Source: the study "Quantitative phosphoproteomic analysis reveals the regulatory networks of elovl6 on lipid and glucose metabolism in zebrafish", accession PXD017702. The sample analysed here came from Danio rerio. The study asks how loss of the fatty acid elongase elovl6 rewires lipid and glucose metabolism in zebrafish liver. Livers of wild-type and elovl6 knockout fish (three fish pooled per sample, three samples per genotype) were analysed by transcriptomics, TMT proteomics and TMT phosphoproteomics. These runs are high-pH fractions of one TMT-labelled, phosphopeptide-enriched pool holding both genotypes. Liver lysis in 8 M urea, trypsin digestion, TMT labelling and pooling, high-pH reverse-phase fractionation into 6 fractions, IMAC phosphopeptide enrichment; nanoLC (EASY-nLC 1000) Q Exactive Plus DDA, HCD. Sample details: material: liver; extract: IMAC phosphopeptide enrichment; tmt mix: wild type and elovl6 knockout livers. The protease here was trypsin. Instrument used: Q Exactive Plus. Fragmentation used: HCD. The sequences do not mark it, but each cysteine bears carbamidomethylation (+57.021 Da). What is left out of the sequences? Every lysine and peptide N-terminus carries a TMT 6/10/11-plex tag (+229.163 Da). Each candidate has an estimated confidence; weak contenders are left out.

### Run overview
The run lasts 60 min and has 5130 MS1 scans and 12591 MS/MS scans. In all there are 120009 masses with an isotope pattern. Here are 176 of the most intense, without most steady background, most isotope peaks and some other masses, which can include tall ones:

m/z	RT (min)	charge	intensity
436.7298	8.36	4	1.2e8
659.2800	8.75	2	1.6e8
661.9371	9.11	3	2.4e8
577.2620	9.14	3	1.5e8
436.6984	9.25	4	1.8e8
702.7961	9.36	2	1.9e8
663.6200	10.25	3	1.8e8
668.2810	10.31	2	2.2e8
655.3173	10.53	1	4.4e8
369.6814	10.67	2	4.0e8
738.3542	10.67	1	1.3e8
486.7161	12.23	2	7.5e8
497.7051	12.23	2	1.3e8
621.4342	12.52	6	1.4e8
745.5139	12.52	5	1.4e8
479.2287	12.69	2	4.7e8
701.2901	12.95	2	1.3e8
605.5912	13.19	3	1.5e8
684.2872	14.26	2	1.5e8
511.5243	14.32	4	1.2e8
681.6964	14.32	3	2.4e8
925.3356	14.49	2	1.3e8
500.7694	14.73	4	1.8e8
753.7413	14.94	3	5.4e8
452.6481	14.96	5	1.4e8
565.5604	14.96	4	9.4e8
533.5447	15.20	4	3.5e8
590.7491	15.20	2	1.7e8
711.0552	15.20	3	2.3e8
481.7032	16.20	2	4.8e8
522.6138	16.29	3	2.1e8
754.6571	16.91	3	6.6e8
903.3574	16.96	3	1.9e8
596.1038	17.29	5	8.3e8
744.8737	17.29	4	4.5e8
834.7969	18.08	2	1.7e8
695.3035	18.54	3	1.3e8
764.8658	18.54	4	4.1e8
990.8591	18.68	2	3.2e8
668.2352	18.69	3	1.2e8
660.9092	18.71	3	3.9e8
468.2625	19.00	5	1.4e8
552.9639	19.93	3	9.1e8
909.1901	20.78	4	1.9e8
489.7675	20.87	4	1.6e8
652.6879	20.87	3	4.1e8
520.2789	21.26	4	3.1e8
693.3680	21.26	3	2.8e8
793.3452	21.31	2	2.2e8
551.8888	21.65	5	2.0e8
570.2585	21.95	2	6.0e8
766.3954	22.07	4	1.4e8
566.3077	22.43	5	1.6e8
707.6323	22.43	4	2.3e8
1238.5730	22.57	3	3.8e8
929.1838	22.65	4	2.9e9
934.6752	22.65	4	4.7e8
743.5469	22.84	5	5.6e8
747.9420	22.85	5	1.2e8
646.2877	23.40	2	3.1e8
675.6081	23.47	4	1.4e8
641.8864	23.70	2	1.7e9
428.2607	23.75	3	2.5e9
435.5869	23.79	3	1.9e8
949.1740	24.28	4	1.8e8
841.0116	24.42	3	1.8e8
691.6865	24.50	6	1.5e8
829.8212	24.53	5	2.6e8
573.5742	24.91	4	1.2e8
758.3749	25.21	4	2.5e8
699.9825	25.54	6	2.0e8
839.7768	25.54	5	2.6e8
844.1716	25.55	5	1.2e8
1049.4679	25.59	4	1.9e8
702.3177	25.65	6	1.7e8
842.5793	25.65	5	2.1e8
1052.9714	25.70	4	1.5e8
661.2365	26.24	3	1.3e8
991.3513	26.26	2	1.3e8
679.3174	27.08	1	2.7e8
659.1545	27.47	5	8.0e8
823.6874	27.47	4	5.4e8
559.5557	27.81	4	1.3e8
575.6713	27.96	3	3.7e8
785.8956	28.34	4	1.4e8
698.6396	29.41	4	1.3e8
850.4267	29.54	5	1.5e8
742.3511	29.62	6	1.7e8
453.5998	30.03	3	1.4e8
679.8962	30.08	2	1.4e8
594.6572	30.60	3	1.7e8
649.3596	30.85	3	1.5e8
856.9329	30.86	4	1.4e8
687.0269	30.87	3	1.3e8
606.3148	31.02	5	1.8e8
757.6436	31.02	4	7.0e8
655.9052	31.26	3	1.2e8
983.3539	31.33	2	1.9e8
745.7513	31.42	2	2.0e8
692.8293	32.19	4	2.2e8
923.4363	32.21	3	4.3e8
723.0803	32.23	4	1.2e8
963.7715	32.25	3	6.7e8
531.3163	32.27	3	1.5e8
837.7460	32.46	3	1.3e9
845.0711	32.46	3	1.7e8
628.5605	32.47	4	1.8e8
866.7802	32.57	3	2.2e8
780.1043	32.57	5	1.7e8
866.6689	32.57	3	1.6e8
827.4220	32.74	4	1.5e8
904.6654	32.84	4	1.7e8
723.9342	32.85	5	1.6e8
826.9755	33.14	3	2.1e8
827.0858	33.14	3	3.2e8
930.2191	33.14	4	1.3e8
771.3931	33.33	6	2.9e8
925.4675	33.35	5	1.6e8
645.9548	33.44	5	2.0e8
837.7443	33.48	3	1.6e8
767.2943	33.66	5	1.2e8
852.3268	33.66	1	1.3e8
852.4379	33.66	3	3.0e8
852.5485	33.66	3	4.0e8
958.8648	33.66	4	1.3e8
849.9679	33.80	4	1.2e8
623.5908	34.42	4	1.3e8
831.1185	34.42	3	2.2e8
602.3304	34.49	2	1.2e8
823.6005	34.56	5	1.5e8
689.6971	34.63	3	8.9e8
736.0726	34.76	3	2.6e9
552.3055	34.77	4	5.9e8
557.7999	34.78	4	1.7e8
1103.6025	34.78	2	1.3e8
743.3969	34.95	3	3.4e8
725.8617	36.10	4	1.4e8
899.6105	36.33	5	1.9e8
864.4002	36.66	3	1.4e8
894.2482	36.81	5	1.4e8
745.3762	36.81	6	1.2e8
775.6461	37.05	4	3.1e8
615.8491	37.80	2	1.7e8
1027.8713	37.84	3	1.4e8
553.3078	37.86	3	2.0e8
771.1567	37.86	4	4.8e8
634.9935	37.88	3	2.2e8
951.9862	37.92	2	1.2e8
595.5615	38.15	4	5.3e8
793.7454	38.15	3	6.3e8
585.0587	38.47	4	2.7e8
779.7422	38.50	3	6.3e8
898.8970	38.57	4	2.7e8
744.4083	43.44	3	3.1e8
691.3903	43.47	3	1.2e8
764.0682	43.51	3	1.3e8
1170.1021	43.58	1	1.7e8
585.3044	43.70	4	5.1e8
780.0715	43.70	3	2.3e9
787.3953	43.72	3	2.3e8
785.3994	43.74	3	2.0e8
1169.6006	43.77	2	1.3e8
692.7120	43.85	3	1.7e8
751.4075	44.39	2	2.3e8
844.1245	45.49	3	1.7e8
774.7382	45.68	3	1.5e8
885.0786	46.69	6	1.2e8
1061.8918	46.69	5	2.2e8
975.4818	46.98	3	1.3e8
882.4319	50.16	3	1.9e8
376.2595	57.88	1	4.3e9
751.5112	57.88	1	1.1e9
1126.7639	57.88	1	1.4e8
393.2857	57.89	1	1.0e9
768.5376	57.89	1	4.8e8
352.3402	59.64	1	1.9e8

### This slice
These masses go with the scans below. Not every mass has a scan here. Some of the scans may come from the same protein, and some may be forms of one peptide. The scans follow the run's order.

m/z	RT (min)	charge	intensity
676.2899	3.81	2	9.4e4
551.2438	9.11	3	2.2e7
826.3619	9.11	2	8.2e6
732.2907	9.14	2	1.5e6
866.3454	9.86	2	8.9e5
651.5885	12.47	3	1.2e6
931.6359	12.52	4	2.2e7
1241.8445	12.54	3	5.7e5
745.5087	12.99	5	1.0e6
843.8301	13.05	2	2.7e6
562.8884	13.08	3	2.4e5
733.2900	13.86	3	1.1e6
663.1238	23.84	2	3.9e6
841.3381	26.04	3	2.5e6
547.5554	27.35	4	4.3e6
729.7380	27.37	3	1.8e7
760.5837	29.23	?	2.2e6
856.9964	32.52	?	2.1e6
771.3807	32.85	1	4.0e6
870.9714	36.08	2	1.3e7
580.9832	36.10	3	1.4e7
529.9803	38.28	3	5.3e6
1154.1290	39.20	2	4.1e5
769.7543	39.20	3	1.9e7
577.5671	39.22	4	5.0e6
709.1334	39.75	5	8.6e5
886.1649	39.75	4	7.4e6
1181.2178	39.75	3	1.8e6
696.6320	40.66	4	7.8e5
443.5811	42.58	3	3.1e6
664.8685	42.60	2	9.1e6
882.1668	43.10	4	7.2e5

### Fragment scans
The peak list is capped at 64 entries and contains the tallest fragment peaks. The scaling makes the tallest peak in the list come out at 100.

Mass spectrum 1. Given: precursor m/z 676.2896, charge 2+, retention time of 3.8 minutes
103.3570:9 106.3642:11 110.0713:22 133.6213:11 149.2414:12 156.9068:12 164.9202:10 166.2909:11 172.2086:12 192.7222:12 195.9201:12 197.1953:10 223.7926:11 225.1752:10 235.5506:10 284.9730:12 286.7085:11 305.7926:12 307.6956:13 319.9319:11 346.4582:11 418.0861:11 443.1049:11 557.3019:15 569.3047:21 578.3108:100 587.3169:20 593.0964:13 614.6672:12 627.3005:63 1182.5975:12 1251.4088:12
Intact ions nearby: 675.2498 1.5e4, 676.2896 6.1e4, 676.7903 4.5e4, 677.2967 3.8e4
Ions assigned: none
Candidate: unassigned

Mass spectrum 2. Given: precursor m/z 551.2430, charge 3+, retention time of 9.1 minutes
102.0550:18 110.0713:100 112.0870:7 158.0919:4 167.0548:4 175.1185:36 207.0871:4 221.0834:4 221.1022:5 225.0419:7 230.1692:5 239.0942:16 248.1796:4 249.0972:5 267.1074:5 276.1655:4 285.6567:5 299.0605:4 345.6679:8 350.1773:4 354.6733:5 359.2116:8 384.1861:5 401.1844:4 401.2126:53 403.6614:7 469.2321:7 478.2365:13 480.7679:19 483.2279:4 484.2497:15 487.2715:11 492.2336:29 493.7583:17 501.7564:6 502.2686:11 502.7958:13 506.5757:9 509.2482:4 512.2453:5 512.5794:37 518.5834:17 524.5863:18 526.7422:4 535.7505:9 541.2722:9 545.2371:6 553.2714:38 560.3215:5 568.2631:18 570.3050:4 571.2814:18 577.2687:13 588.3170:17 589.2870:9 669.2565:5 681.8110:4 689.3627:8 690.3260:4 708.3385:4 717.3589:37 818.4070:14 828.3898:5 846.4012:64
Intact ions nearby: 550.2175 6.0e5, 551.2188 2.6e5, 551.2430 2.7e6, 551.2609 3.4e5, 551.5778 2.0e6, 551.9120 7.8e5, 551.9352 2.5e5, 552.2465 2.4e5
Ions assigned: 110.0713 immonium H, 846.4012 b(5), 401.2126 y(3), 717.3589 b(4), 175.1185 y(1), 492.2336 b(6) 2+, 102.0550 immonium E, 588.3170 b(3), 518.5834 precursor-H3PO4 3+, 484.2497 y(4)-H3PO4, 818.4070 a(5), 577.2687 b(8)-H3PO4 2+, 487.2715 b(2), 535.7505 b(7) 2+, 689.3627 a(4), 359.2116 b(1), 403.6614 y(6) 2+, 112.0870 immonium R-NH3, 545.2371 precursor-H2O 3+, 267.1074 EH internal, 560.3215 a(3), 230.1692 cleaved tag, 669.2565 y(5), 384.1861 y(3)-NH3, 249.0972 EH-H2O internal, 354.6733 y(6)-H3PO4 2+, 828.3898 b(5)-H2O, 483.2279 b(6)-H2O 2+, 570.3050 b(3)-H2O, 526.7422 b(7)-H2O 2+, 158.0919 y(1)-NH3, 708.3385 y(6)-H3PO4
Candidate: EQTEEHST(+79.97)PER
Reliability: 90%
Alternative assignments: EQTEEHS(+79.97)TPER, 10%
Same sequence; the site is what is uncertain.
Source protein: ATP-dependent RNA helicase (ddx24, A0A8M1RMN7)

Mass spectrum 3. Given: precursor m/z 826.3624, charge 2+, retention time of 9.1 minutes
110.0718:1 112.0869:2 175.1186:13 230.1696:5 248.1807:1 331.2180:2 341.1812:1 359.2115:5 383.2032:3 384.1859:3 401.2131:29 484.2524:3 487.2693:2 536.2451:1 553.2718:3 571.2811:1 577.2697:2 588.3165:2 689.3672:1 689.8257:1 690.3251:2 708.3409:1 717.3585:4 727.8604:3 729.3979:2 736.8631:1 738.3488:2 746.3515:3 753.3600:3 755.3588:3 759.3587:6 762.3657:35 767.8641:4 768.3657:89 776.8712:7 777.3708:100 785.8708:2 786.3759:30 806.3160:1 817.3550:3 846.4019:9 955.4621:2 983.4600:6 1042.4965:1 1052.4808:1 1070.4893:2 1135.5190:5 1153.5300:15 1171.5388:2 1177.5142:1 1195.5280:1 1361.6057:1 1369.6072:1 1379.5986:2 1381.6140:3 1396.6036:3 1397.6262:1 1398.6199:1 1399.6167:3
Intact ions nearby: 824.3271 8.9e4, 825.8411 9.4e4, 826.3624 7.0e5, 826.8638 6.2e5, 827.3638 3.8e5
Same neutral mass as scan 2, at another charge and at about the same time. Shared peaks include scan 2's b(1), b(2), b(3), b(4), b(5), y(1) and y(3).
Ions assigned: 777.3708 precursor-H3PO4 2+, 401.2131 y(3), 1153.5300 b(8)-H3PO4, 175.1186 y(1), 846.4019 b(5), 983.4600 b(6), 359.2115 b(1), 230.1696 cleaved tag, 717.3585 b(4), 484.2524 y(4)-H3PO4, 817.3550 precursor-H2O 2+, 383.2032 y(3)-H2O, 384.1859 y(3)-NH3, 487.2693 b(2), 112.0869 immonium R-NH3, 331.2180 a(1), 577.2697 b(8)-H3PO4 2+, 588.3165 b(3), 1070.4893 b(7), 955.4621 a(6), 708.3409 y(6)-H3PO4, 806.3160 y(6), 1052.4808 b(7)-H2O, 1195.5280 y(10)-H3PO4, 1042.4965 a(7), 110.0718 immonium H, 689.3672 a(4)
Candidate: EQTEEHST(+79.97)PER
Reliability: 99%
Alternative assignments: none
Source protein: ATP-dependent RNA helicase (ddx24, A0A8M1RMN7)

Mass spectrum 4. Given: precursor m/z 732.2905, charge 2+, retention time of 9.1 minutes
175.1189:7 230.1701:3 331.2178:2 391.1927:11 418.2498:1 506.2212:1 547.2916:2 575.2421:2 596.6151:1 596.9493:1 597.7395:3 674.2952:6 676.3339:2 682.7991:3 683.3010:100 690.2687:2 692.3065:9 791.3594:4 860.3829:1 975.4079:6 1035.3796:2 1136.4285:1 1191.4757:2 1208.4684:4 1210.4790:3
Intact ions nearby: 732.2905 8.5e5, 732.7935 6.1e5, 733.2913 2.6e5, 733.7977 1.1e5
Ions assigned: 683.3010 precursor-H3PO4 2+, 391.1927 y(3), 175.1189 y(1), 975.4079 b(7)-H3PO4, 791.3594 b(5), 230.1701 cleaved tag, 575.2421 y(5)-H3PO4, 1191.4757 b(9)-H3PO4, 676.3339 b(4), 1035.3796 y(9)-H3PO4, 331.2178 b(1), 690.2687 y(6)-H3PO4, 547.2916 b(3), 506.2212 y(4), 418.2498 b(2), 860.3829 b(6)-H3PO4
Candidate: TSEEDS(+79.97)DSER
Reliability: 99%
Alternative assignments: none
Source protein: Uncharacterized protein isoform X1 (LOC101882795, A0AC58HXM7)

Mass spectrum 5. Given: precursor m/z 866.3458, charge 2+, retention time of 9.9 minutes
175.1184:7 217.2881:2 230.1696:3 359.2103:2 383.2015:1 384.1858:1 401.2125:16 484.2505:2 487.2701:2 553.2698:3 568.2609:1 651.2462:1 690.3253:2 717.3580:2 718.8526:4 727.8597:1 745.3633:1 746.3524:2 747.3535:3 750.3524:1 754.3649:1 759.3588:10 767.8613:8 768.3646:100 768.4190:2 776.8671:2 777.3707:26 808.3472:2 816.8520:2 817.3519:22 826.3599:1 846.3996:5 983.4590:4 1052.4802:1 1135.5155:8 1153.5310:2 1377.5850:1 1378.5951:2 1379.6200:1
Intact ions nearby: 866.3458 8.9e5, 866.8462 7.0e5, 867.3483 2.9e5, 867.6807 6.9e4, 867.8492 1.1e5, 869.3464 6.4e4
Compared with scan 3, this peptide measures about 79.97 Da heavier. Recurring here: scan 3's b(1), b(2), b(4), b(5), b(6), y(1) and y(3).
Ions assigned: 817.3519 precursor-H3PO4 2+, 401.2125 y(3), 175.1184 y(1), 846.3996 b(5), 983.4590 b(6), 230.1696 cleaved tag, 717.3580 b(4), 484.2505 y(4)-H3PO4, 359.2103 b(1), 487.2701 b(2), 383.2015 y(3)-H2O, 1052.4802 b(7)-H3PO4, 384.1858 y(3)-NH3, 651.2462 y(5)-H3PO4
Candidate: EQTEEHS(+79.97)T(+79.97)PER
Reliability: 99%
Alternative assignments: none
Source protein: ATP-dependent RNA helicase (ddx24, A0A8M1RMN7)

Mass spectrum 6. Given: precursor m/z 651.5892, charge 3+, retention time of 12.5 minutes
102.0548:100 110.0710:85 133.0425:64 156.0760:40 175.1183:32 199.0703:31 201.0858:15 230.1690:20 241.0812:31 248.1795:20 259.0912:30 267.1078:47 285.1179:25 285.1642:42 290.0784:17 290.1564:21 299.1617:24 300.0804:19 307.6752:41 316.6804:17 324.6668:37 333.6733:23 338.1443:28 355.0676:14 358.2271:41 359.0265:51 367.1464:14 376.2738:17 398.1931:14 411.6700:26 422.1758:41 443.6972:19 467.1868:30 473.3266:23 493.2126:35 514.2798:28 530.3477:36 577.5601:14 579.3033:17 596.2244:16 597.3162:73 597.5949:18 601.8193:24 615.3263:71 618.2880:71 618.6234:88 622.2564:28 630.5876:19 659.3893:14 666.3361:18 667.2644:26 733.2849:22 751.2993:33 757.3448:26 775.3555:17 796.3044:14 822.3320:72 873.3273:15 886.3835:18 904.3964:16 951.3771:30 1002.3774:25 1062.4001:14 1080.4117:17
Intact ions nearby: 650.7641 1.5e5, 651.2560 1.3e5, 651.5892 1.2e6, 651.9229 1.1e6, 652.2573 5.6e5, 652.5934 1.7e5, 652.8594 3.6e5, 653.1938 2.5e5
Ions assigned: 102.0548 immonium E, 110.0710 immonium H, 822.3320 y(7), 615.3263 b(4)-H3PO4, 133.0425 immonium C(cam), 267.1078 y(2)-H2O, 358.2271 b(1), 422.1758 y(3), 156.0760 y(1), 493.2126 y(4), 751.2993 y(6), 467.1868 y(8)-H2O 2+, 951.3771 y(8), 514.2798 b(3)-H3PO4, 622.2564 y(5), 338.1443 EAH internal, 411.6700 y(7) 2+, 285.1179 y(2), 1002.3774 b(6), 733.2849 y(6)-H2O, 230.1690 cleaved tag, 1080.4117 y(9), 775.3555 b(5)-H3PO4, 904.3964 b(6)-H3PO4, 873.3273 b(5), 367.1464 y(6)-H2O 2+, 1062.4001 y(9)-H2O
Candidate: QS(+79.97)STCEEAEEAHEH
Reliability: 55%
Alternative assignments: QSS(+79.97)TCEEAEEAHEH, 40%
Same sequence; the site is what is uncertain.
Source protein: Protein NOXP20 isoform X1 (fam114a1, A0A8M3B814)

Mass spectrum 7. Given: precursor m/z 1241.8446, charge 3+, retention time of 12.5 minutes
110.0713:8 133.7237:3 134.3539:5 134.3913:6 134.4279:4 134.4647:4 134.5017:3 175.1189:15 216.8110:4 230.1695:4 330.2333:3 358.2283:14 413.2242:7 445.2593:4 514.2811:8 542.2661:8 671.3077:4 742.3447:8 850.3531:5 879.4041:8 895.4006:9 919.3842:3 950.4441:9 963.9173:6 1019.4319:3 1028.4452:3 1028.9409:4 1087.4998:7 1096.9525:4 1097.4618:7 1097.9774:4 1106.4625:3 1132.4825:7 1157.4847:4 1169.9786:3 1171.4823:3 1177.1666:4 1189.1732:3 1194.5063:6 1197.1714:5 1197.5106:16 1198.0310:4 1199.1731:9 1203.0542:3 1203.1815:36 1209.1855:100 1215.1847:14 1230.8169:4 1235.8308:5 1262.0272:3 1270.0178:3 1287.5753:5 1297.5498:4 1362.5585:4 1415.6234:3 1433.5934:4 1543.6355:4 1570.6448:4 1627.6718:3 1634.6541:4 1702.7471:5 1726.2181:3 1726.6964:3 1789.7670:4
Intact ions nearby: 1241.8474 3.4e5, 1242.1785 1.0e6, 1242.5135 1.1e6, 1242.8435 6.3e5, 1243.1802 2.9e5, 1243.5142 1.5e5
Ions assigned: 1209.1855 precursor-H3PO4 3+, 175.1189 y(1), 358.2283 b(1), 950.4441 y(8), 895.4006 y(16) 2+, 542.2661 y(4), 742.3447 y(6), 110.0713 immonium H, 514.2811 b(3)-H3PO4, 879.4041 y(7), 1132.4825 y(20) 2+, 413.2242 y(3), 1087.4998 y(9), 963.9173 y(17) 2+, 850.3531 b(13)-H3PO4 2+, 1702.7471 y(15), 1235.8308 precursor-H2O 3+, 1287.5753 y(11), 230.1695 cleaved tag, 1028.9409 y(18) 2+ isotope, 445.2593 b(2), 671.3077 y(5), 1362.5585 b(10)-H3PO4, 1634.6541 y(29)-H3PO4 2+, 1789.7670 y(16), 1433.5934 b(11)-H3PO4, 1570.6448 b(12)-H3PO4, 1270.0178 b(21)-H3PO4 2+, 1726.2181 b(29)-H3PO4 2+, 1169.9786 b(19)-H3PO4 2+, 330.2333 a(1), 1415.6234 y(12), 1019.4319 y(18)-H2O 2+, 1028.4452 y(18) 2+
Candidate: QSS(+79.97)TCEEAEEAHEHSGTEQAEHAHAEETHR
Reliability: 85%
Alternative assignments: QSST(+79.97)CEEAEEAHEHSGTEQAEHAHAEETHR, 10%
Same sequence; the site is what is uncertain.
Source protein: Protein NOXP20 isoform X1 (fam114a1, A0A8M3B814)

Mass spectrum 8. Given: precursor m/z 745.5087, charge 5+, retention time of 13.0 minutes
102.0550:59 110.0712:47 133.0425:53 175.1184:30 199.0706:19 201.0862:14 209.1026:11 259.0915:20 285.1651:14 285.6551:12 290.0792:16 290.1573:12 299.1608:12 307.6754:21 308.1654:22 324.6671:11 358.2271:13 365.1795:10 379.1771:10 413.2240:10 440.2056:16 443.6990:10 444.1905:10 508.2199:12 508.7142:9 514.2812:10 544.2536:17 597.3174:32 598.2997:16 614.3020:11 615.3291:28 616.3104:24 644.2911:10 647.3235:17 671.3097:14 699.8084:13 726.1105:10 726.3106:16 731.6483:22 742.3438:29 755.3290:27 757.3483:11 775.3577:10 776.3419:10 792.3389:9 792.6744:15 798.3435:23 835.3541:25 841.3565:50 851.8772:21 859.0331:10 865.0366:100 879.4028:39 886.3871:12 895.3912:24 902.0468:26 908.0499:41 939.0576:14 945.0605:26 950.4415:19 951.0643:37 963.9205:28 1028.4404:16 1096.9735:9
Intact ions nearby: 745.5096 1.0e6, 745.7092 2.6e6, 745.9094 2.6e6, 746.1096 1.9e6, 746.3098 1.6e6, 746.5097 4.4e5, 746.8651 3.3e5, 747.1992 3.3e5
Ions assigned: 865.0366 y(23) 3+, 102.0550 immonium E, 133.0425 immonium C(cam), 841.3565 y(22) 3+, 110.0712 immonium H, 908.0499 y(24) 3+, 879.4028 y(7), 951.0643 y(25) 3+, 175.1184 y(1), 742.3438 y(6), 615.3291 b(4)-H3PO4, 963.9205 y(17) 2+, 755.3290 y(20) 3+, 895.3912 y(16) 2+, 798.3435 y(21) 3+, 731.6483 y(19) 3+, 851.8772 y(15) 2+, 259.0915 EE internal, 950.4415 y(8), 544.2536 y(9) 2+, 440.2056 y(7) 2+, 1028.4404 y(18) 2+, 290.0792 CE internal, 201.0862 EA internal, 671.3097 y(5), 358.2271 b(1), 699.8084 y(12)-NH3 2+, 886.3871 y(16)-H2O 2+, 209.1026 AH internal, 644.2911 y(11) 2+, 775.3577 b(5)-H3PO4, 413.2240 y(3), 514.2812 b(3)-H3PO4, 1096.9735 y(19) 2+
Candidate: QS(+79.97)STCEEAEEAHEHSGTEQAEHAHAEETHR
Reliability: 50%
Alternative assignments: QSS(+79.97)TCEEAEEAHEHSGTEQAEHAHAEETHR, 40%; QSST(+79.97)CEEAEEAHEHSGTEQAEHAHAEETHR, 10%
Same sequence; the site is what is uncertain.
Source protein: Protein NOXP20 isoform X1 (fam114a1, A0A8M3B814)

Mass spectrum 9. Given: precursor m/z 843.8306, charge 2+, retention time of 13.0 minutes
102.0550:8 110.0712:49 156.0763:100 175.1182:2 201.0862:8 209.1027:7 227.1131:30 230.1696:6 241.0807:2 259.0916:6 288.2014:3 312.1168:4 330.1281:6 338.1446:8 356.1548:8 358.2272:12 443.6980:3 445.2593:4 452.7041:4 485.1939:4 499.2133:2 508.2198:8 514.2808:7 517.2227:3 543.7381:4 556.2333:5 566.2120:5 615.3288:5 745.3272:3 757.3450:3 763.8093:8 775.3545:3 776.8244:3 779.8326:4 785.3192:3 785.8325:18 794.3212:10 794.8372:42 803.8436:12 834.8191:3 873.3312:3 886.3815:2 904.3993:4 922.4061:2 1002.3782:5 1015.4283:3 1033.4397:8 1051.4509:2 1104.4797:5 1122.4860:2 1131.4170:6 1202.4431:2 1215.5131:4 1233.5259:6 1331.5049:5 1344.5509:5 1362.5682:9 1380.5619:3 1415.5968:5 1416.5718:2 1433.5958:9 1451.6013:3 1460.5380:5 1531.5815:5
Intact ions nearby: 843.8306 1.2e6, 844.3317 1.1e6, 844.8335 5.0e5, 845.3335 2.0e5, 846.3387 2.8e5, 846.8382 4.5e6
Ions assigned: 156.0763 y(1), 110.0712 immonium H, 794.8372 precursor-H3PO4 2+, 227.1131 y(2), 358.2272 b(1), 1362.5682 b(10)-H3PO4, 1433.5958 b(11)-H3PO4, 356.1548 y(3), 338.1446 y(3)-H2O, 1033.4397 b(7)-H3PO4, 102.0550 immonium E, 201.0862 EA internal, 514.2808 b(3)-H3PO4, 209.1027 y(2)-H2O, 1233.5259 b(9)-H3PO4, 330.1281 EEA internal, 230.1696 cleaved tag, 259.0916 EE internal, 1131.4170 b(7), 1531.5815 b(11), 556.2333 y(5), 1002.3782 b(6), 1460.5380 b(10), 1104.4797 b(8)-H3PO4, 1331.5049 b(9), 615.3288 b(4)-H3PO4, 445.2593 b(2), 904.3993 b(6)-H3PO4, 485.1939 y(4), 312.1168 EEA-H2O internal, 873.3312 b(5), 775.3545 b(5)-H3PO4, 834.8191 precursor-H2O 2+, 241.0807 EE-H2O internal
Candidate: QSS(+79.97)TCEEAEEAH
Reliability: 90%
Alternative assignments: QSST(+79.97)CEEAEEAH, 10%
Same sequence; the site is what is uncertain.
Source protein: Protein NOXP20 isoform X1 (fam114a1, A0A8M3B814)

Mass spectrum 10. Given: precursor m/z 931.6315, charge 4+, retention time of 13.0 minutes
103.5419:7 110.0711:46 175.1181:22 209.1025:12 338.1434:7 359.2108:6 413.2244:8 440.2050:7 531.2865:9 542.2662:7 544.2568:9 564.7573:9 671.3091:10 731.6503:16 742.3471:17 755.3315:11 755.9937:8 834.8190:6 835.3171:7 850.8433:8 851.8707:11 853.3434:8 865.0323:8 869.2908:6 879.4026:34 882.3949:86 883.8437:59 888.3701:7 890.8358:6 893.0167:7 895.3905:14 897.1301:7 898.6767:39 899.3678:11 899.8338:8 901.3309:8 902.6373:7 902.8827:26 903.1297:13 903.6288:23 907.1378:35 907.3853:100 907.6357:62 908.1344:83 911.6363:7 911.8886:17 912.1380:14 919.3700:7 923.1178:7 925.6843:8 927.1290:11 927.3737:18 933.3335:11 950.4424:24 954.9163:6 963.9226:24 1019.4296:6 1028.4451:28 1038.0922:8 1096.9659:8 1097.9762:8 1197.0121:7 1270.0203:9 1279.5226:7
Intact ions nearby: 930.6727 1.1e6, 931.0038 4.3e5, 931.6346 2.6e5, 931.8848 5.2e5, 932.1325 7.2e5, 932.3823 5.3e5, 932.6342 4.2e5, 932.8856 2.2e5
Same neutral mass as scan 7, in a different charge state. A modification may sit on another residue here, which would move the fragments between the two sites. Recurring here: scan 7's y(4), y(5), y(6), y(7), y(8), y(16) 2+, y(17) 2+ and y(18) 2+.
Ions assigned: 907.3853 precursor-H3PO4 4+ isotope, 907.6357 precursor-H3PO4 4+ 2nd isotope, 110.0711 immonium H, 907.1378 precursor-H3PO4 4+, 879.4026 y(7), 1028.4451 y(18) 2+, 963.9226 y(17) 2+, 950.4424 y(8), 175.1181 y(1), 927.3737 precursor-NH3 4+, 742.3471 y(6), 731.6503 y(19) 3+, 895.3905 y(16) 2+, 927.1290 precursor-H2O 4+, 851.8707 y(15) 2+, 755.3315 y(20) 3+, 671.3091 y(5), 1270.0203 b(21)-H3PO4 2+, 544.2568 y(9) 2+, 865.0323 y(23) 3+, 413.2244 y(3), 1038.0922 y(27) 3+, 1096.9659 y(19) 2+, 835.3171 b(12) 2+ isotope, 1197.0121 y(21) 2+, 440.2050 y(7) 2+, 338.1434 EAH internal, 542.2662 y(4), 954.9163 y(17)-H2O 2+, 890.8358 b(13)-NH3 2+, 1019.4296 y(18)-H2O 2+, 834.8190 b(12) 2+
Candidate: QS(+79.97)STCEEAEEAHEHSGTEQAEHAHAEETHR
Reliability: 60%
Alternative assignments: QSS(+79.97)TCEEAEEAHEHSGTEQAEHAHAEETHR, 25%; QSST(+79.97)CEEAEEAHEHSGTEQAEHAHAEETHR, 10%
Same sequence; the site is what is uncertain.
Source protein: Protein NOXP20 isoform X1 (fam114a1, A0A8M3B814)

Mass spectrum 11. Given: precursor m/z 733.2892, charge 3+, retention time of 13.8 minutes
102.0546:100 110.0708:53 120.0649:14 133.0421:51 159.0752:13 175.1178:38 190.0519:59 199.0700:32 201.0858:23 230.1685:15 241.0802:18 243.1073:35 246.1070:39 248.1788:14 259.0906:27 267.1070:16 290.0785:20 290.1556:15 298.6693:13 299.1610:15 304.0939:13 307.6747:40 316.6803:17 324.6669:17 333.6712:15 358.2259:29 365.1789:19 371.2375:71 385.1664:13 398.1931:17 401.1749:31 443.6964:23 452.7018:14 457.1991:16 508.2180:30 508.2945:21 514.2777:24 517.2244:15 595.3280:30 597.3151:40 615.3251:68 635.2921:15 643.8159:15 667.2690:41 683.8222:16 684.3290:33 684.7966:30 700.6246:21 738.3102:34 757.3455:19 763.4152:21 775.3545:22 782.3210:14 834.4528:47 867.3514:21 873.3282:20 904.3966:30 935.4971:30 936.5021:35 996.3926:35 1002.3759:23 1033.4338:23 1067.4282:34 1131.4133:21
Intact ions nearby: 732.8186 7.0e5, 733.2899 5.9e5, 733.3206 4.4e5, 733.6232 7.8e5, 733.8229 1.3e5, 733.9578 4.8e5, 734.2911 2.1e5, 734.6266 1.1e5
Compared with scan 9, the neutral mass is about 511.20 Da heavier. Recurring here: that scan's b(1), b(5), b(6) and b(7). Moved by the same mass: that scan's y(1) to 667.2690 (y(6) here), y(2) to 738.3102 (y(7) here), y(3) to 867.3514 (y(8) here), y(4) to 996.3926 (y(9) here), y(5) to 1067.4282 (y(10) here).
Ions assigned: 102.0546 y(1)-H2O, 615.3251 b(4)-H3PO4, 110.0708 immonium H, 133.0421 immonium C(cam), 667.2690 y(6), 246.1070 y(3)-H2O, 996.3926 y(9), 738.3102 y(7), 1067.4282 y(10), 401.1749 y(4), 904.3966 b(6)-H3PO4, 358.2259 b(1), 514.2777 b(3)-H3PO4, 1002.3759 b(6), 1033.4338 b(7)-H3PO4, 775.3545 b(5)-H3PO4, 1131.4133 b(7), 867.3514 y(8), 700.6246 precursor-H3PO4 3+, 873.3282 b(5), 230.1685 cleaved tag, 120.0649 y(1), 159.0752 y(2)-H2O
Candidate: QS(+79.97)STCEEAEEAHEHSGT
Reliability: 65%
Alternative assignments: QSS(+79.97)TCEEAEEAHEHSGT, 30%
Same sequence; the site is what is uncertain.
Source protein: Protein NOXP20 isoform X1 (fam114a1, A0A8M3B814)

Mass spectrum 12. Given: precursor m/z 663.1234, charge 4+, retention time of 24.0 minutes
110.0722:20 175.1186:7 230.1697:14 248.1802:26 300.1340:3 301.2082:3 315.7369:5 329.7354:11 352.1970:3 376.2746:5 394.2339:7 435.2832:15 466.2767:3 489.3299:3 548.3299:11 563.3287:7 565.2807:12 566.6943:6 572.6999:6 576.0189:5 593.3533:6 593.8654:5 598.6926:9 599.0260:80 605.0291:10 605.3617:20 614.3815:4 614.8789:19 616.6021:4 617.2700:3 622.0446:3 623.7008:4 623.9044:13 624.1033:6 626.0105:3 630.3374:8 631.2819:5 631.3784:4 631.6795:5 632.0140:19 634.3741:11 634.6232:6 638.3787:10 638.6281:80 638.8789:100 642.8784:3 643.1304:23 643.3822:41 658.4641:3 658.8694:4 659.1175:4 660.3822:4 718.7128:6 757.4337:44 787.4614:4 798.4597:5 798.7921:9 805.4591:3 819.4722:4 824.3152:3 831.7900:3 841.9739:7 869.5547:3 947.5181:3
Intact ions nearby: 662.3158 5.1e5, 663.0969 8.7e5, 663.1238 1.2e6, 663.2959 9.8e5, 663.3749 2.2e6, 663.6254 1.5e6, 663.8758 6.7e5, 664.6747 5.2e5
Ions assigned: 638.8789 precursor-H3PO4 4+ isotope, 638.6281 precursor-H3PO4 4+, 757.4337 y(7), 435.2832 b(4) 2+, 230.1697 cleaved tag, 548.3299 b(6) 2+, 634.3741 b(8) 2+, 329.7354 b(2) 2+, 175.1186 y(1), 563.3287 y(5), 841.9739 y(14)-H3PO4 2+, 631.6795 b(11) 3+, 576.0189 b(10) 3+, 659.1175 precursor-NH3 4+ isotope, 658.8694 precursor-NH3 4+, 660.3822 y(6), 642.8784 y(10)-H3PO4 2+, 466.2767 y(4), 352.1970 y(3)-NH3, 658.4641 b(2), 301.2082 b(1), 947.5181 y(16)-H3PO4 2+, 869.5547 b(4)
Candidate: AKPNPETATKS(+79.97)PPPPPPR
Reliability: 95%
Alternative assignments: none
Source protein: Sickle tail protein homolog isoform X1 (si:ch211-207d6.2, A0AB32TA06)

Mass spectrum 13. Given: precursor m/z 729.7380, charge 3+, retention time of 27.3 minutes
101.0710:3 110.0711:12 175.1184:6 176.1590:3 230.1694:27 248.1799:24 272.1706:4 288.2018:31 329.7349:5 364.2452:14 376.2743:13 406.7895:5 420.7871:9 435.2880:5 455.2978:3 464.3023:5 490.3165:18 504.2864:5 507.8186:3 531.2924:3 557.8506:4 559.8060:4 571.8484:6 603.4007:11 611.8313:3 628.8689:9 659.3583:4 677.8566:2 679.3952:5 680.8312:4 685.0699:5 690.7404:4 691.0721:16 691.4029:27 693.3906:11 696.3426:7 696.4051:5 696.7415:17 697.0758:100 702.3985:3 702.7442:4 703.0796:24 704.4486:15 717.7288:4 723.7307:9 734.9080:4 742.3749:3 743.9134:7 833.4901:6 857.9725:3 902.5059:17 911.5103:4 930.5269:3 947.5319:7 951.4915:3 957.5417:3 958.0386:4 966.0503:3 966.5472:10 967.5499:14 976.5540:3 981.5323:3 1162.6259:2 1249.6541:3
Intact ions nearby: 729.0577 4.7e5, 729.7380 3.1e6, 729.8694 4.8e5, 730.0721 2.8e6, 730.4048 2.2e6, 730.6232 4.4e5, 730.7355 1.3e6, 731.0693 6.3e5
Ions assigned: 697.0758 precursor-H3PO4 3+, 230.1694 cleaved tag, 490.3165 y(2), 704.4486 y(4), 364.2452 b(3)-H3PO4 2+, 376.2743 y(1), 693.3906 b(9)-H3PO4 2+, 603.4007 y(3), 420.7871 b(4)-H3PO4 2+, 723.7307 precursor-H2O 3+, 628.8689 b(8)-H3PO4 2+, 743.9134 b(10)-H3PO4 2+, 947.5319 y(6), 571.8484 b(7)-H3PO4 2+, 833.4901 y(5), 329.7349 b(2) 2+, 464.3023 b(5)-H3PO4 2+, 504.2864 b(5)-H2O 2+, 742.3749 b(9) 2+, 1249.6541 y(9), 507.8186 b(6)-H3PO4 2+, 101.0710 immonium Q, 611.8313 b(7)-H2O 2+, 677.8566 b(8) 2+, 1162.6259 y(8)
Candidate: AKS(+79.97)LSSQNETLNK
Reliability: 99%
Alternative assignments: none
Source protein: 182 kDa tankyrase-1-binding protein (tnks1bp1, G1EIL6)

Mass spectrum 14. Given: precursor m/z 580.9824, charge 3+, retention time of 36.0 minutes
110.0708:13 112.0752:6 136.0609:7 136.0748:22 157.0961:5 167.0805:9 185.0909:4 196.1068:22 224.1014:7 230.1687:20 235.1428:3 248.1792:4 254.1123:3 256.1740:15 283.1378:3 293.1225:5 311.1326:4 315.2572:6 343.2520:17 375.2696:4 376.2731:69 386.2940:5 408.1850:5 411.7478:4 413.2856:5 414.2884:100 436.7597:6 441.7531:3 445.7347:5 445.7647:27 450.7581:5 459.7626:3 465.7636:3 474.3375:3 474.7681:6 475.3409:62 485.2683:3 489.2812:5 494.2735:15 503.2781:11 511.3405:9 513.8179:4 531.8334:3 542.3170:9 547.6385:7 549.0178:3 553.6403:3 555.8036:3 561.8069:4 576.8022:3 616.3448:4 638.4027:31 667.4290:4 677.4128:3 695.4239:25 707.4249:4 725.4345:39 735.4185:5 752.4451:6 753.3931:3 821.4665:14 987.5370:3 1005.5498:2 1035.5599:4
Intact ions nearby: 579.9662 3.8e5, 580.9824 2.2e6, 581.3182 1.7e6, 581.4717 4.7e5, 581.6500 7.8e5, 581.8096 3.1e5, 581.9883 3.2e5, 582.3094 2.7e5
Ions assigned: 414.2884 b(2), 376.2731 y(1), 475.3409 y(2), 725.4345 y(4), 638.4027 y(3), 695.4239 b(5), 136.0748 immonium Y, 230.1687 cleaved tag, 343.2520 b(1), 821.4665 b(7)-H3PO4, 167.0805 PS-H2O internal, 511.3405 b(3), 474.7681 y(7)-H3PO4 2+, 752.4451 b(6), 315.2572 a(1), 157.0961 PS-CO internal, 386.2940 a(2), 185.0909 PS internal, 667.4290 a(5), 707.4249 y(4)-H2O, 411.7478 y(5) 2+, 1035.5599 y(8)-H3PO4, 677.4128 b(5)-H2O, 1005.5498 b(9)-H3PO4
Candidate: LAPPSGS(+79.97)PSYVK
Reliability: 99%
Alternative assignments: none
Source protein: CDC42 effector protein (Rho GTPase-binding) 4b (cdc42ep4b, E7F7G6)

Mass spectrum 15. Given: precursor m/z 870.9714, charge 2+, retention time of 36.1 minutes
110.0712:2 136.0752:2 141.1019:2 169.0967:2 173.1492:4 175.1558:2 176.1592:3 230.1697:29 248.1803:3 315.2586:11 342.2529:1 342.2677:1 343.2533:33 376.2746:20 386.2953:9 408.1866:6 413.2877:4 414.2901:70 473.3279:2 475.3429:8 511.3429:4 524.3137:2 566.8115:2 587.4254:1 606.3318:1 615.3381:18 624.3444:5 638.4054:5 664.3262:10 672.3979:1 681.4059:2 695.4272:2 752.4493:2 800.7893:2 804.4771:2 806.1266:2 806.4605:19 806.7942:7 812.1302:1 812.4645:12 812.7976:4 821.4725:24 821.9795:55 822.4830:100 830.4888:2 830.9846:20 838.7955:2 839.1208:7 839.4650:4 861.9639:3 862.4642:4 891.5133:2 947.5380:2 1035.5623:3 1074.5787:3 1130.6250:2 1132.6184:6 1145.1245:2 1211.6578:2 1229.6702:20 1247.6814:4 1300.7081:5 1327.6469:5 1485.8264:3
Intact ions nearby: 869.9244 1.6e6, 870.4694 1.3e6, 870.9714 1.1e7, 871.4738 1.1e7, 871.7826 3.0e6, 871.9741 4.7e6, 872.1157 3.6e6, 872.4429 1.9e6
The same neutral mass as scan 14, in a different charge state and at about the same time. Recurring here: scan 14's b(1), b(2), b(3), b(5), b(6), y(1), y(2) and y(3).
Ions assigned: 822.4830 y(5), 414.2901 b(2), 821.9795 precursor-H3PO4 2+, 343.2533 b(1), 230.1697 cleaved tag, 821.4725 b(7)-H3PO4, 1229.6702 y(10)-H3PO4, 376.2746 y(1), 615.3381 y(10)-H3PO4 2+, 315.2586 a(1), 664.3262 y(10) 2+, 386.2953 a(2), 475.3429 y(2), 1132.6184 y(9)-H3PO4, 1327.6469 y(10), 638.4054 y(3), 1300.7081 y(11)-H3PO4, 862.4642 precursor-H2O 2+ isotope, 511.3429 b(3), 861.9639 precursor-H2O 2+, 1035.5623 y(8)-H3PO4, 566.8115 y(9)-H3PO4 2+, 141.1019 AP-CO internal, 695.4272 b(5), 804.4771 y(5)-H2O, 136.0752 immonium Y, 891.5133 y(6)-H3PO4, 169.0967 AP internal, 752.4493 b(6)
Candidate: LAPPSGS(+79.97)PSYVK
Reliability: 99%
Alternative assignments: none
Source protein: CDC42 effector protein (Rho GTPase-binding) 4b (cdc42ep4b, E7F7G6)

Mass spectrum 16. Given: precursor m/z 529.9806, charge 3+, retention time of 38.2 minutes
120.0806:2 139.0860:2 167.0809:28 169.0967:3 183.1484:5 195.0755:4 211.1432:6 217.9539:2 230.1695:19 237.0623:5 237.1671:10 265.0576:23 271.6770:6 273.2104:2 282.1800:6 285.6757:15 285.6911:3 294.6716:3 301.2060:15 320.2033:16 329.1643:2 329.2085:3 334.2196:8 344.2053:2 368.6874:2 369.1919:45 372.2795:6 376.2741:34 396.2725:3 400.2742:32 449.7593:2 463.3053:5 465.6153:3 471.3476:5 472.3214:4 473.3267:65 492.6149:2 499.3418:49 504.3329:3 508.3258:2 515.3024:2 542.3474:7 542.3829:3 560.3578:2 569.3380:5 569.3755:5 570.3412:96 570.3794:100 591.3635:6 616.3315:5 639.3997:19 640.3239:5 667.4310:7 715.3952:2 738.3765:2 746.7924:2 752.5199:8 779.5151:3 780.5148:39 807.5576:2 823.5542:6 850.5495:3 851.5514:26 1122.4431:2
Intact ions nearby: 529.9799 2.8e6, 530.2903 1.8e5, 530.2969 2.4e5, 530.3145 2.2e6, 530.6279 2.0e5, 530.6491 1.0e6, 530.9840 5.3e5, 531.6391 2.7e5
Ions assigned: 570.3794 y(3), 473.3267 y(2), 369.1919 y(4) 2+, 376.2741 y(1), 400.2742 b(2), 851.5514 b(6), 265.0576 PS(+79.97) internal, 230.1695 cleaved tag, 639.3997 y(4)-H3PO4, 320.2033 y(4)-H3PO4 2+, 301.2060 b(1), 237.1671 y(2) 2+, 372.2795 a(2), 823.5542 a(6), 211.1432 IP internal, 237.0623 PS(+79.97)-CO internal, 183.1484 IP-CO internal, 285.6911 y(3) 2+, 273.2104 a(1)
Candidate: AVQIIPS(+79.97)PPK
Reliability: 95%
Alternative assignments: none
Source protein: Zinc finger protein 438 (znf438, F1R394)

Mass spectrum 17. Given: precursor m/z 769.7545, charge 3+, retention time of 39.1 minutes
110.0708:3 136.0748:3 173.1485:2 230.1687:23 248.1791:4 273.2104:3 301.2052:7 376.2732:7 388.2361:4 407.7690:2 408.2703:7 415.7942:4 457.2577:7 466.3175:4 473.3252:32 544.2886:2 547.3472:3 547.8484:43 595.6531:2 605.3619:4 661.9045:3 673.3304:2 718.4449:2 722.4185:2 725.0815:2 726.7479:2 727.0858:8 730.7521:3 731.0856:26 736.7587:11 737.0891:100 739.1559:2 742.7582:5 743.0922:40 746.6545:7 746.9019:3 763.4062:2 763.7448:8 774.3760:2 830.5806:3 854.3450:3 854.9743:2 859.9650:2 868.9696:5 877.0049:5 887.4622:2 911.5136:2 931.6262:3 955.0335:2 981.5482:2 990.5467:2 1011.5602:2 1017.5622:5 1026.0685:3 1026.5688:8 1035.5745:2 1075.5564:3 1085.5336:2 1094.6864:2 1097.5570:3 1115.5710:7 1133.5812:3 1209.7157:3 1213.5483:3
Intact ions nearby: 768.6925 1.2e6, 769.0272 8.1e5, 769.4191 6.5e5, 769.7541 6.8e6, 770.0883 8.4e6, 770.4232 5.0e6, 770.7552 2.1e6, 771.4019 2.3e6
Ions assigned: 737.0891 precursor-H3PO4 3+, 547.8484 y(5) 2+, 473.3252 y(2), 230.1687 cleaved tag, 763.7448 precursor-H2O 3+, 457.2577 b(3)-H3PO4, 301.2052 b(1), 376.2732 y(1), 1115.5710 b(9)-H3PO4, 877.0049 y(11) 2+, 868.9696 b(12)-H3PO4 2+, 605.3619 y(6) 2+, 466.3175 y(4) 2+, 388.2361 b(2), 415.7942 y(3) 2+, 931.6262 y(4), 1213.5483 b(9), 136.0748 immonium Y, 1209.7157 y(6), 273.2104 a(1), 830.5806 y(3), 661.9045 y(7) 2+, 854.3450 b(6)-H2O, 1094.6864 y(5), 718.4449 y(8) 2+, 673.3304 b(5)-H3PO4, 955.0335 y(13)-H3PO4 2+, 774.3760 b(6)-H3PO4, 887.4622 b(7)-H3PO4, 911.5136 y(12)-H3PO4 2+, 544.2886 b(4)-H3PO4
Candidate: ASS(+79.97)SETLLDYTKPK
Reliability: 90%
Alternative assignments: ASSS(+79.97)ETLLDYTKPK, 5%
Same sequence; the site is what is uncertain.
Source protein: 182 kDa tankyrase-1-binding protein (tnks1bp1, G1EIL6)

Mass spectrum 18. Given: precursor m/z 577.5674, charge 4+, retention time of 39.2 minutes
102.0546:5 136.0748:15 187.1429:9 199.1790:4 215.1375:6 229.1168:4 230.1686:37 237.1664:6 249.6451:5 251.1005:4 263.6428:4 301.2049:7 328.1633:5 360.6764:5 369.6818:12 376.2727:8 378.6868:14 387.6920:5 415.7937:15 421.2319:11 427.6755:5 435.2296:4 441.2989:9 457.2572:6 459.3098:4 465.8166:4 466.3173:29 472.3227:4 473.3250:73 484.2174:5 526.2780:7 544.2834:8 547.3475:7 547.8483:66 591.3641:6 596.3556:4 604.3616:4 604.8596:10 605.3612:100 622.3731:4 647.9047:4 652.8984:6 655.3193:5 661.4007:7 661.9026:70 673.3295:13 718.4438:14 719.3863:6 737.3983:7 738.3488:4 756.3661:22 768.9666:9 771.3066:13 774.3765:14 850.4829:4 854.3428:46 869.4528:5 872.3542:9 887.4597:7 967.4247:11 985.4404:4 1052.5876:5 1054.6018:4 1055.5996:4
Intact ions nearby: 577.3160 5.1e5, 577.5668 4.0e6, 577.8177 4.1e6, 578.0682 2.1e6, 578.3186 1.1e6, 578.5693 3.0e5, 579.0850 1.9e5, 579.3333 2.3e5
Ions assigned: 605.3612 y(6) 2+, 473.3250 y(2), 661.9026 y(7) 2+, 547.8483 y(5) 2+, 854.3428 b(6)-H2O, 230.1686 cleaved tag, 466.3173 y(4) 2+, 415.7937 y(3) 2+, 136.0748 immonium Y, 718.4438 y(8) 2+, 774.3765 b(6)-H3PO4, 771.3066 b(5), 673.3295 b(5)-H3PO4, 967.4247 b(7)-H2O, 768.9666 y(9) 2+, 441.2989 TK-H2O internal, 187.1429 TL-CO internal, 872.3542 b(6), 544.2834 b(4)-H3PO4, 376.2727 y(1), 887.4597 b(7)-H3PO4, 737.3983 DYTK internal, 301.2049 b(1), 652.8984 y(7)-H2O 2+, 237.1664 y(2) 2+, 457.2572 b(3)-H3PO4, 215.1375 TL internal, 102.0546 immonium E, 622.3731 YTK internal, 985.4404 b(7), 229.1168 LD internal, 459.3098 TK internal, 596.3556 y(6)-H2O 2+, 604.3616 YTK-H2O internal
Candidate: ASS(+79.97)SETLLDYTKPK
Reliability: 45%
Alternative assignments: AS(+79.97)SSETLLDYTKPK, 40%; ASSS(+79.97)ETLLDYTKPK, 15%
Same sequence; the site is what is uncertain.
Source protein: 182 kDa tankyrase-1-binding protein (tnks1bp1, G1EIL6)

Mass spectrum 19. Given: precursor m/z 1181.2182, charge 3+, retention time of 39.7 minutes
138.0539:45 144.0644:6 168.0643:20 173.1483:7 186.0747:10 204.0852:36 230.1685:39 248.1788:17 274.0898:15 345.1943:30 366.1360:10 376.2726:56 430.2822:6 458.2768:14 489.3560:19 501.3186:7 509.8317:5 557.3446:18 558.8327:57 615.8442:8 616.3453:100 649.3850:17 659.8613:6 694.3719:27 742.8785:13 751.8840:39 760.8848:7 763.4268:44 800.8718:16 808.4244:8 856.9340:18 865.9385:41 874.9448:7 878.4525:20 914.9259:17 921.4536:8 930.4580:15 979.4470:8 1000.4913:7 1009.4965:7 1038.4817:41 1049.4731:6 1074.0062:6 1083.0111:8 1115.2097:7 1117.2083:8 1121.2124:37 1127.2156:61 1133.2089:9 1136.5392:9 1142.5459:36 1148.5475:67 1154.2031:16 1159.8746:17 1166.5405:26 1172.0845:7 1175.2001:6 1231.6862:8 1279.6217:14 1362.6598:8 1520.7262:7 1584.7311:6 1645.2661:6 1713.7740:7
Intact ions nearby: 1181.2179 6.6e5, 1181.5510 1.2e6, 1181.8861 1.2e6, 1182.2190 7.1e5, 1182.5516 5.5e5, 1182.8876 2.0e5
Ions assigned: 616.3453 b(7) 2+, 1148.5475 precursor-H3PO4 3+, 558.8327 b(6) 2+, 376.2726 y(1), 763.4268 y(4), 1038.4817 y(6), 865.9385 b(12)-H3PO4 2+, 751.8840 b(10)-H3PO4 2+, 230.1685 cleaved tag, 345.1943 b(1), 694.3719 b(9)-H3PO4 2+, 1166.5405 y(7), 878.4525 y(5), 489.3560 y(2), 557.3446 b(3), 914.9259 b(12) 2+, 1159.8746 precursor-CH4SO 3+, 649.3850 y(3), 800.8718 b(10) 2+, 930.4580 b(13)-H3PO4 2+, 1279.6217 y(8), 458.2768 b(2), 1231.6862 b(7), 1083.0111 b(16)-H3PO4 2+, 808.4244 b(11)-H3PO4 2+, 1362.6598 y(9)-CH4SO, 979.4470 b(13) 2+, 1009.4965 b(15)-H3PO4 2+, 501.3186 b(5) 2+, 1520.7262 y(11)-CH4SO, 1713.7740 y(12), 1175.2001 precursor-H2O 3+, 1049.4731 b(15)-H2O 2+, 430.2822 a(2), 659.8613 b(8) 2+, 1584.7311 y(11)
Candidate: DLVSKDDSS(+79.97)DLDEGTM(+15.99)LQCDNCLK
Reliability: 90%
Alternative assignments: DLVSKDDS(+79.97)SDLDEGTM(+15.99)LQCDNCLK, 10%
Same sequence; the site is what is uncertain.
Source protein: XIAP-associated factor 1 (xaf1, F1QWG9)

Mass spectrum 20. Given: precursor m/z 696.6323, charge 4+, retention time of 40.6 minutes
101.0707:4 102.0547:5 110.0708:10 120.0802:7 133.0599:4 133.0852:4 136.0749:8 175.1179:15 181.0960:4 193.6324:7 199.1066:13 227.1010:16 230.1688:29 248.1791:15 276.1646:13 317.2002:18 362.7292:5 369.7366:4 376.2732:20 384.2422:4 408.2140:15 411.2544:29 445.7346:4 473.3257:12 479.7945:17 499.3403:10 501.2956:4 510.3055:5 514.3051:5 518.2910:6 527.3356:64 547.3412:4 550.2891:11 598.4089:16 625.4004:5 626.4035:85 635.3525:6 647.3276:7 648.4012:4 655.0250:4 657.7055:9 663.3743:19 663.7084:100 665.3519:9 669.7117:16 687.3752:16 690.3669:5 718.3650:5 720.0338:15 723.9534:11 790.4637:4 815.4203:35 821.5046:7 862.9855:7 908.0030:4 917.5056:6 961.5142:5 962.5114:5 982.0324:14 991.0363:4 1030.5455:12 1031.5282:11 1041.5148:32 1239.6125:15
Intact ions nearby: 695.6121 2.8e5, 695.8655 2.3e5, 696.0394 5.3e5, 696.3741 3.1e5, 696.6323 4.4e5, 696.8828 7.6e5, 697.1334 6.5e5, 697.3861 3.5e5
Ions assigned: 626.4035 b(4), 527.3356 b(3), 815.4203 y(7), 1041.5148 y(9), 230.1688 cleaved tag, 317.2002 b(1), 598.4089 a(4), 227.1010 PE internal, 175.1179 y(1), 1239.6125 y(11), 408.2140 y(7) 2+, 720.0338 y(17) 3+, 982.0324 y(16)-H3PO4 2+, 199.1066 PT internal, 276.1646 y(2), 723.9534 b(10)-H3PO4 2+, 499.3403 a(3), 862.9855 b(12)-H2O 2+, 647.3276 y(5), 518.2910 y(4), 718.3650 y(6), 102.0547 immonium E, 181.0960 PT-H2O internal
Candidate: SPIVPPSVKT(+79.97)PTPEPAELETR
Reliability: 65%
Alternative assignments: SPIVPPS(+79.97)VKTPTPEPAELETR, 35%
Same sequence; the site is what is uncertain.
Source protein: Nuclear receptor-binding protein (nrbp1, A4VCF2)

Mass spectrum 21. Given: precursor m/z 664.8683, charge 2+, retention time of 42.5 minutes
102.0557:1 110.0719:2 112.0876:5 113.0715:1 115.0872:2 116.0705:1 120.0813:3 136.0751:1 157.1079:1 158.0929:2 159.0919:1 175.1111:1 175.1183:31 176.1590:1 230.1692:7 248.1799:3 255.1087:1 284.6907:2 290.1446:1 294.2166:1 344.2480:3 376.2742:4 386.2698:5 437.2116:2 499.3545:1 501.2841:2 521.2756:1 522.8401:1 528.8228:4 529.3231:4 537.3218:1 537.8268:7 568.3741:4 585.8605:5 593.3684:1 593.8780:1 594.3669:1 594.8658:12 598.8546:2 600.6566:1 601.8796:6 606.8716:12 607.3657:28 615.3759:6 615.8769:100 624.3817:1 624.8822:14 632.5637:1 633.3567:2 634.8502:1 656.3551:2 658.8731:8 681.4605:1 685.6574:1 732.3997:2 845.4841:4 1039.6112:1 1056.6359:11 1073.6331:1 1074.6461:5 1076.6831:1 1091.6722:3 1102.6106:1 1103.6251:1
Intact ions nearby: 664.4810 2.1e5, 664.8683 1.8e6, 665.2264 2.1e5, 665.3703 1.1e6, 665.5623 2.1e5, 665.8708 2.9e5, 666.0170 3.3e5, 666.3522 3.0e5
Ions assigned: 615.8769 precursor-H3PO4 2+, 175.1183 y(1), 1056.6359 b(7)-H3PO4, 230.1692 cleaved tag, 386.2698 b(1), 112.0876 immonium R-NH3, 845.4841 y(7)-H3PO4, 529.3231 b(7)-H3PO4 2+ isotope, 528.8228 b(7)-H3PO4 2+, 568.3741 b(3)-H3PO4, 120.0813 immonium F, 732.3997 y(6)-H3PO4, 656.3551 precursor-NH3 2+, 437.2116 y(3), 158.0929 y(1)-NH3, 157.1079 y(1)-H2O, 681.4605 b(4)-H3PO4, 499.3545 b(2), 290.1446 y(2)
Candidate: RIS(+79.97)LLFDR
Reliability: 99%
Alternative assignments: none
Source protein: 182 kDa tankyrase-1-binding protein (tnks1bp1, G1EIL6)

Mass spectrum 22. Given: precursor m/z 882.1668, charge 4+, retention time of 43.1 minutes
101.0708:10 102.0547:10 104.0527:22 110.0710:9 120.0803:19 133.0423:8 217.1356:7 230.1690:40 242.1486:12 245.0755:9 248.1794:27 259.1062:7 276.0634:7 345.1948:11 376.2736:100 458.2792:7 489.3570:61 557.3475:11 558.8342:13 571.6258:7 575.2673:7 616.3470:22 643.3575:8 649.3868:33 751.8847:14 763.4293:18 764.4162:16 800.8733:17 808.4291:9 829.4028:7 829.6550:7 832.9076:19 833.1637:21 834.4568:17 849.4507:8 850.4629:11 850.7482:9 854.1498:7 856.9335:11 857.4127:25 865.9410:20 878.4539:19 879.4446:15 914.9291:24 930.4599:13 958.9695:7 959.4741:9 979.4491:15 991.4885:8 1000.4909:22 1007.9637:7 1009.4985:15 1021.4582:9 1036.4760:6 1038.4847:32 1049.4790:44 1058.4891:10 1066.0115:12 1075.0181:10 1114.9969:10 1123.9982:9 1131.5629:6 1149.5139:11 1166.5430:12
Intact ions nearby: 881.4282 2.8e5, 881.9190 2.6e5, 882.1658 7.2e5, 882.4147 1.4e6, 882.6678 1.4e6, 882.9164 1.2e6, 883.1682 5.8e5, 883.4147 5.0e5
Relative to scan 19, this peptide measures about 15.99 Da lighter. Shared peaks include scan 19's b(13) 2+, y(1), y(2), y(3), y(4), y(5), y(6) and y(7).
Ions assigned: 376.2736 y(1), 489.3570 y(2), 1049.4790 b(15)-H2O 2+, 230.1690 cleaved tag, 649.3868 y(3), 1038.4847 y(6), 857.4127 b(11) 2+, 914.9291 b(12) 2+, 104.0527 immonium M, 616.3470 b(7) 2+, 865.9410 b(12)-H3PO4 2+, 878.4539 y(5), 763.4293 y(4), 800.8733 b(10) 2+, 1009.4985 b(15)-H3PO4 2+, 979.4491 b(13) 2+, 751.8847 b(10)-H3PO4 2+, 930.4599 b(13)-H3PO4 2+, 558.8342 b(6) 2+, 242.1486 LQ internal, 1166.5430 y(7), 557.3475 b(3), 1149.5139 y(7)-NH3, 345.1948 b(1), 1058.4891 b(15) 2+, 1114.9969 b(16)-H2O 2+, 101.0708 immonium Q, 102.0547 immonium E, 1075.0181 b(16)-H3PO4 2+, 959.4741 b(14)-H3PO4 2+ isotope, 1123.9982 b(16) 2+, 1021.4582 y(6)-NH3, 245.0755 DE internal, 808.4291 b(11)-H3PO4 2+, 133.0423 immonium C(cam), 276.0634 CD internal, 575.2673 y(7)-NH3 2+, 1007.9637 b(14) 2+, 958.9695 b(14)-H3PO4 2+, 458.2792 b(2), 1131.5629 b(17)-H3PO4 2+
Candidate: DLVSKDDS(+79.97)SDLDEGTMLQCDNCLK
Reliability: 55%
Alternative assignments: DLVSKDDSS(+79.97)DLDEGTMLQCDNCLK, 40%
Same sequence; the site is what is uncertain.
Source protein: XIAP-associated factor 1 (xaf1, F1QWG9)

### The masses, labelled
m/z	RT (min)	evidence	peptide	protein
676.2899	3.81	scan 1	not assigned	-
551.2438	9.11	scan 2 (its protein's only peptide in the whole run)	EQTEEHST(+79.97)PER (site uncertain)	ddx24 (rests on one peptide)
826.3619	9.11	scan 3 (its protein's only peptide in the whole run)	EQTEEHST(+79.97)PER	ddx24 (rests on one peptide)
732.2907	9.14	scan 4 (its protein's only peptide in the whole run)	TSEEDS(+79.97)DSER	Uncharacterized protein isoform X1 (A0AC58HXM7) (rests on one peptide)
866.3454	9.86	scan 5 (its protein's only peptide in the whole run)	EQTEEHS(+79.97)T(+79.97)PER	ddx24 (rests on one peptide)
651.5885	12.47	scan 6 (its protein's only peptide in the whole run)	QS(+79.97)STCEEAEEAHEH (site uncertain)	fam114a1 (rests on one peptide)
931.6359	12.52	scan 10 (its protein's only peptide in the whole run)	QS(+79.97)STCEEAEEAHEHSGTEQAEHAHAEETHR (site uncertain)	fam114a1 (rests on one peptide)
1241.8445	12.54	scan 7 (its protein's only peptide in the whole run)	QSS(+79.97)TCEEAEEAHEHSGTEQAEHAHAEETHR (site uncertain)	fam114a1 (rests on one peptide)
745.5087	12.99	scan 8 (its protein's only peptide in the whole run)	QS(+79.97)STCEEAEEAHEHSGTEQAEHAHAEETHR (site uncertain)	fam114a1 (rests on one peptide)
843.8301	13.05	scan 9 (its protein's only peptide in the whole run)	QSS(+79.97)TCEEAEEAH (site uncertain)	fam114a1 (rests on one peptide)
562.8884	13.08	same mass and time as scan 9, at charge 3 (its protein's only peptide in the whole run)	QSS(+79.97)TCEEAEEAH (site uncertain)	fam114a1 (rests on one peptide)
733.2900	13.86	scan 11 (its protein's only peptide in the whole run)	QS(+79.97)STCEEAEEAHEHSGT (site uncertain)	fam114a1 (rests on one peptide)
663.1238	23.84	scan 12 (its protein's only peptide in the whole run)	AKPNPETATKS(+79.97)PPPPPPR	si:ch211-207d6.2 (rests on one peptide)
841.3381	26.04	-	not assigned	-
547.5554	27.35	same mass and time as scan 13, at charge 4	AKS(+79.97)LSSQNETLNK	tnks1bp1
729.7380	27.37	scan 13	AKS(+79.97)LSSQNETLNK	tnks1bp1
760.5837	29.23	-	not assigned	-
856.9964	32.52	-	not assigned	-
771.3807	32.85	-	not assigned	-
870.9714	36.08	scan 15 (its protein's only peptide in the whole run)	LAPPSGS(+79.97)PSYVK	cdc42ep4b (rests on one peptide)
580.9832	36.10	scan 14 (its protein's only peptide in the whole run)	LAPPSGS(+79.97)PSYVK	cdc42ep4b (rests on one peptide)
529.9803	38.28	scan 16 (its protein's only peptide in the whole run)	AVQIIPS(+79.97)PPK	znf438 (rests on one peptide)
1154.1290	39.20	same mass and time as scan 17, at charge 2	ASS(+79.97)SETLLDYTKPK (site uncertain)	tnks1bp1
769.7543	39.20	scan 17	ASS(+79.97)SETLLDYTKPK (site uncertain)	tnks1bp1
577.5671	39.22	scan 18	ASS(+79.97)SETLLDYTKPK (site uncertain)	tnks1bp1
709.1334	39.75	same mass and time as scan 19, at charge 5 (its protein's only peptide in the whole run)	DLVSKDDSS(+79.97)DLDEGTM(+15.99)LQCDNCLK (site uncertain)	xaf1 (rests on one peptide)
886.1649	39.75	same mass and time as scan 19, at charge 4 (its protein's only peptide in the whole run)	DLVSKDDSS(+79.97)DLDEGTM(+15.99)LQCDNCLK (site uncertain)	xaf1 (rests on one peptide)
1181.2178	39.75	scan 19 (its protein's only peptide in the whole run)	DLVSKDDSS(+79.97)DLDEGTM(+15.99)LQCDNCLK (site uncertain)	xaf1 (rests on one peptide)
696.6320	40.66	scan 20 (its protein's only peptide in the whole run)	SPIVPPSVKT(+79.97)PTPEPAELETR (site uncertain)	nrbp1 (rests on one peptide)
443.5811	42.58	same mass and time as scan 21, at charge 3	RIS(+79.97)LLFDR	tnks1bp1
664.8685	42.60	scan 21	RIS(+79.97)LLFDR	tnks1bp1
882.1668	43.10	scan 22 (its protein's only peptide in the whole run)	DLVSKDDS(+79.97)SDLDEGTMLQCDNCLK (site uncertain)	xaf1 (rests on one peptide)

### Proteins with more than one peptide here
- Scans 6, 7, 8, 9, 10 and 11: 4 peptides of Protein NOXP20 isoform X1 (fam114a1, A0A8M3B814). These scans cover residues 145-174 of its 559 residues.
- Scans 13, 17, 18 and 21: 3 peptides of 182 kDa tankyrase-1-binding protein (tnks1bp1, G1EIL6). These scans cover residues 72-85, 132-144 and 225-232 of its 1422 residues.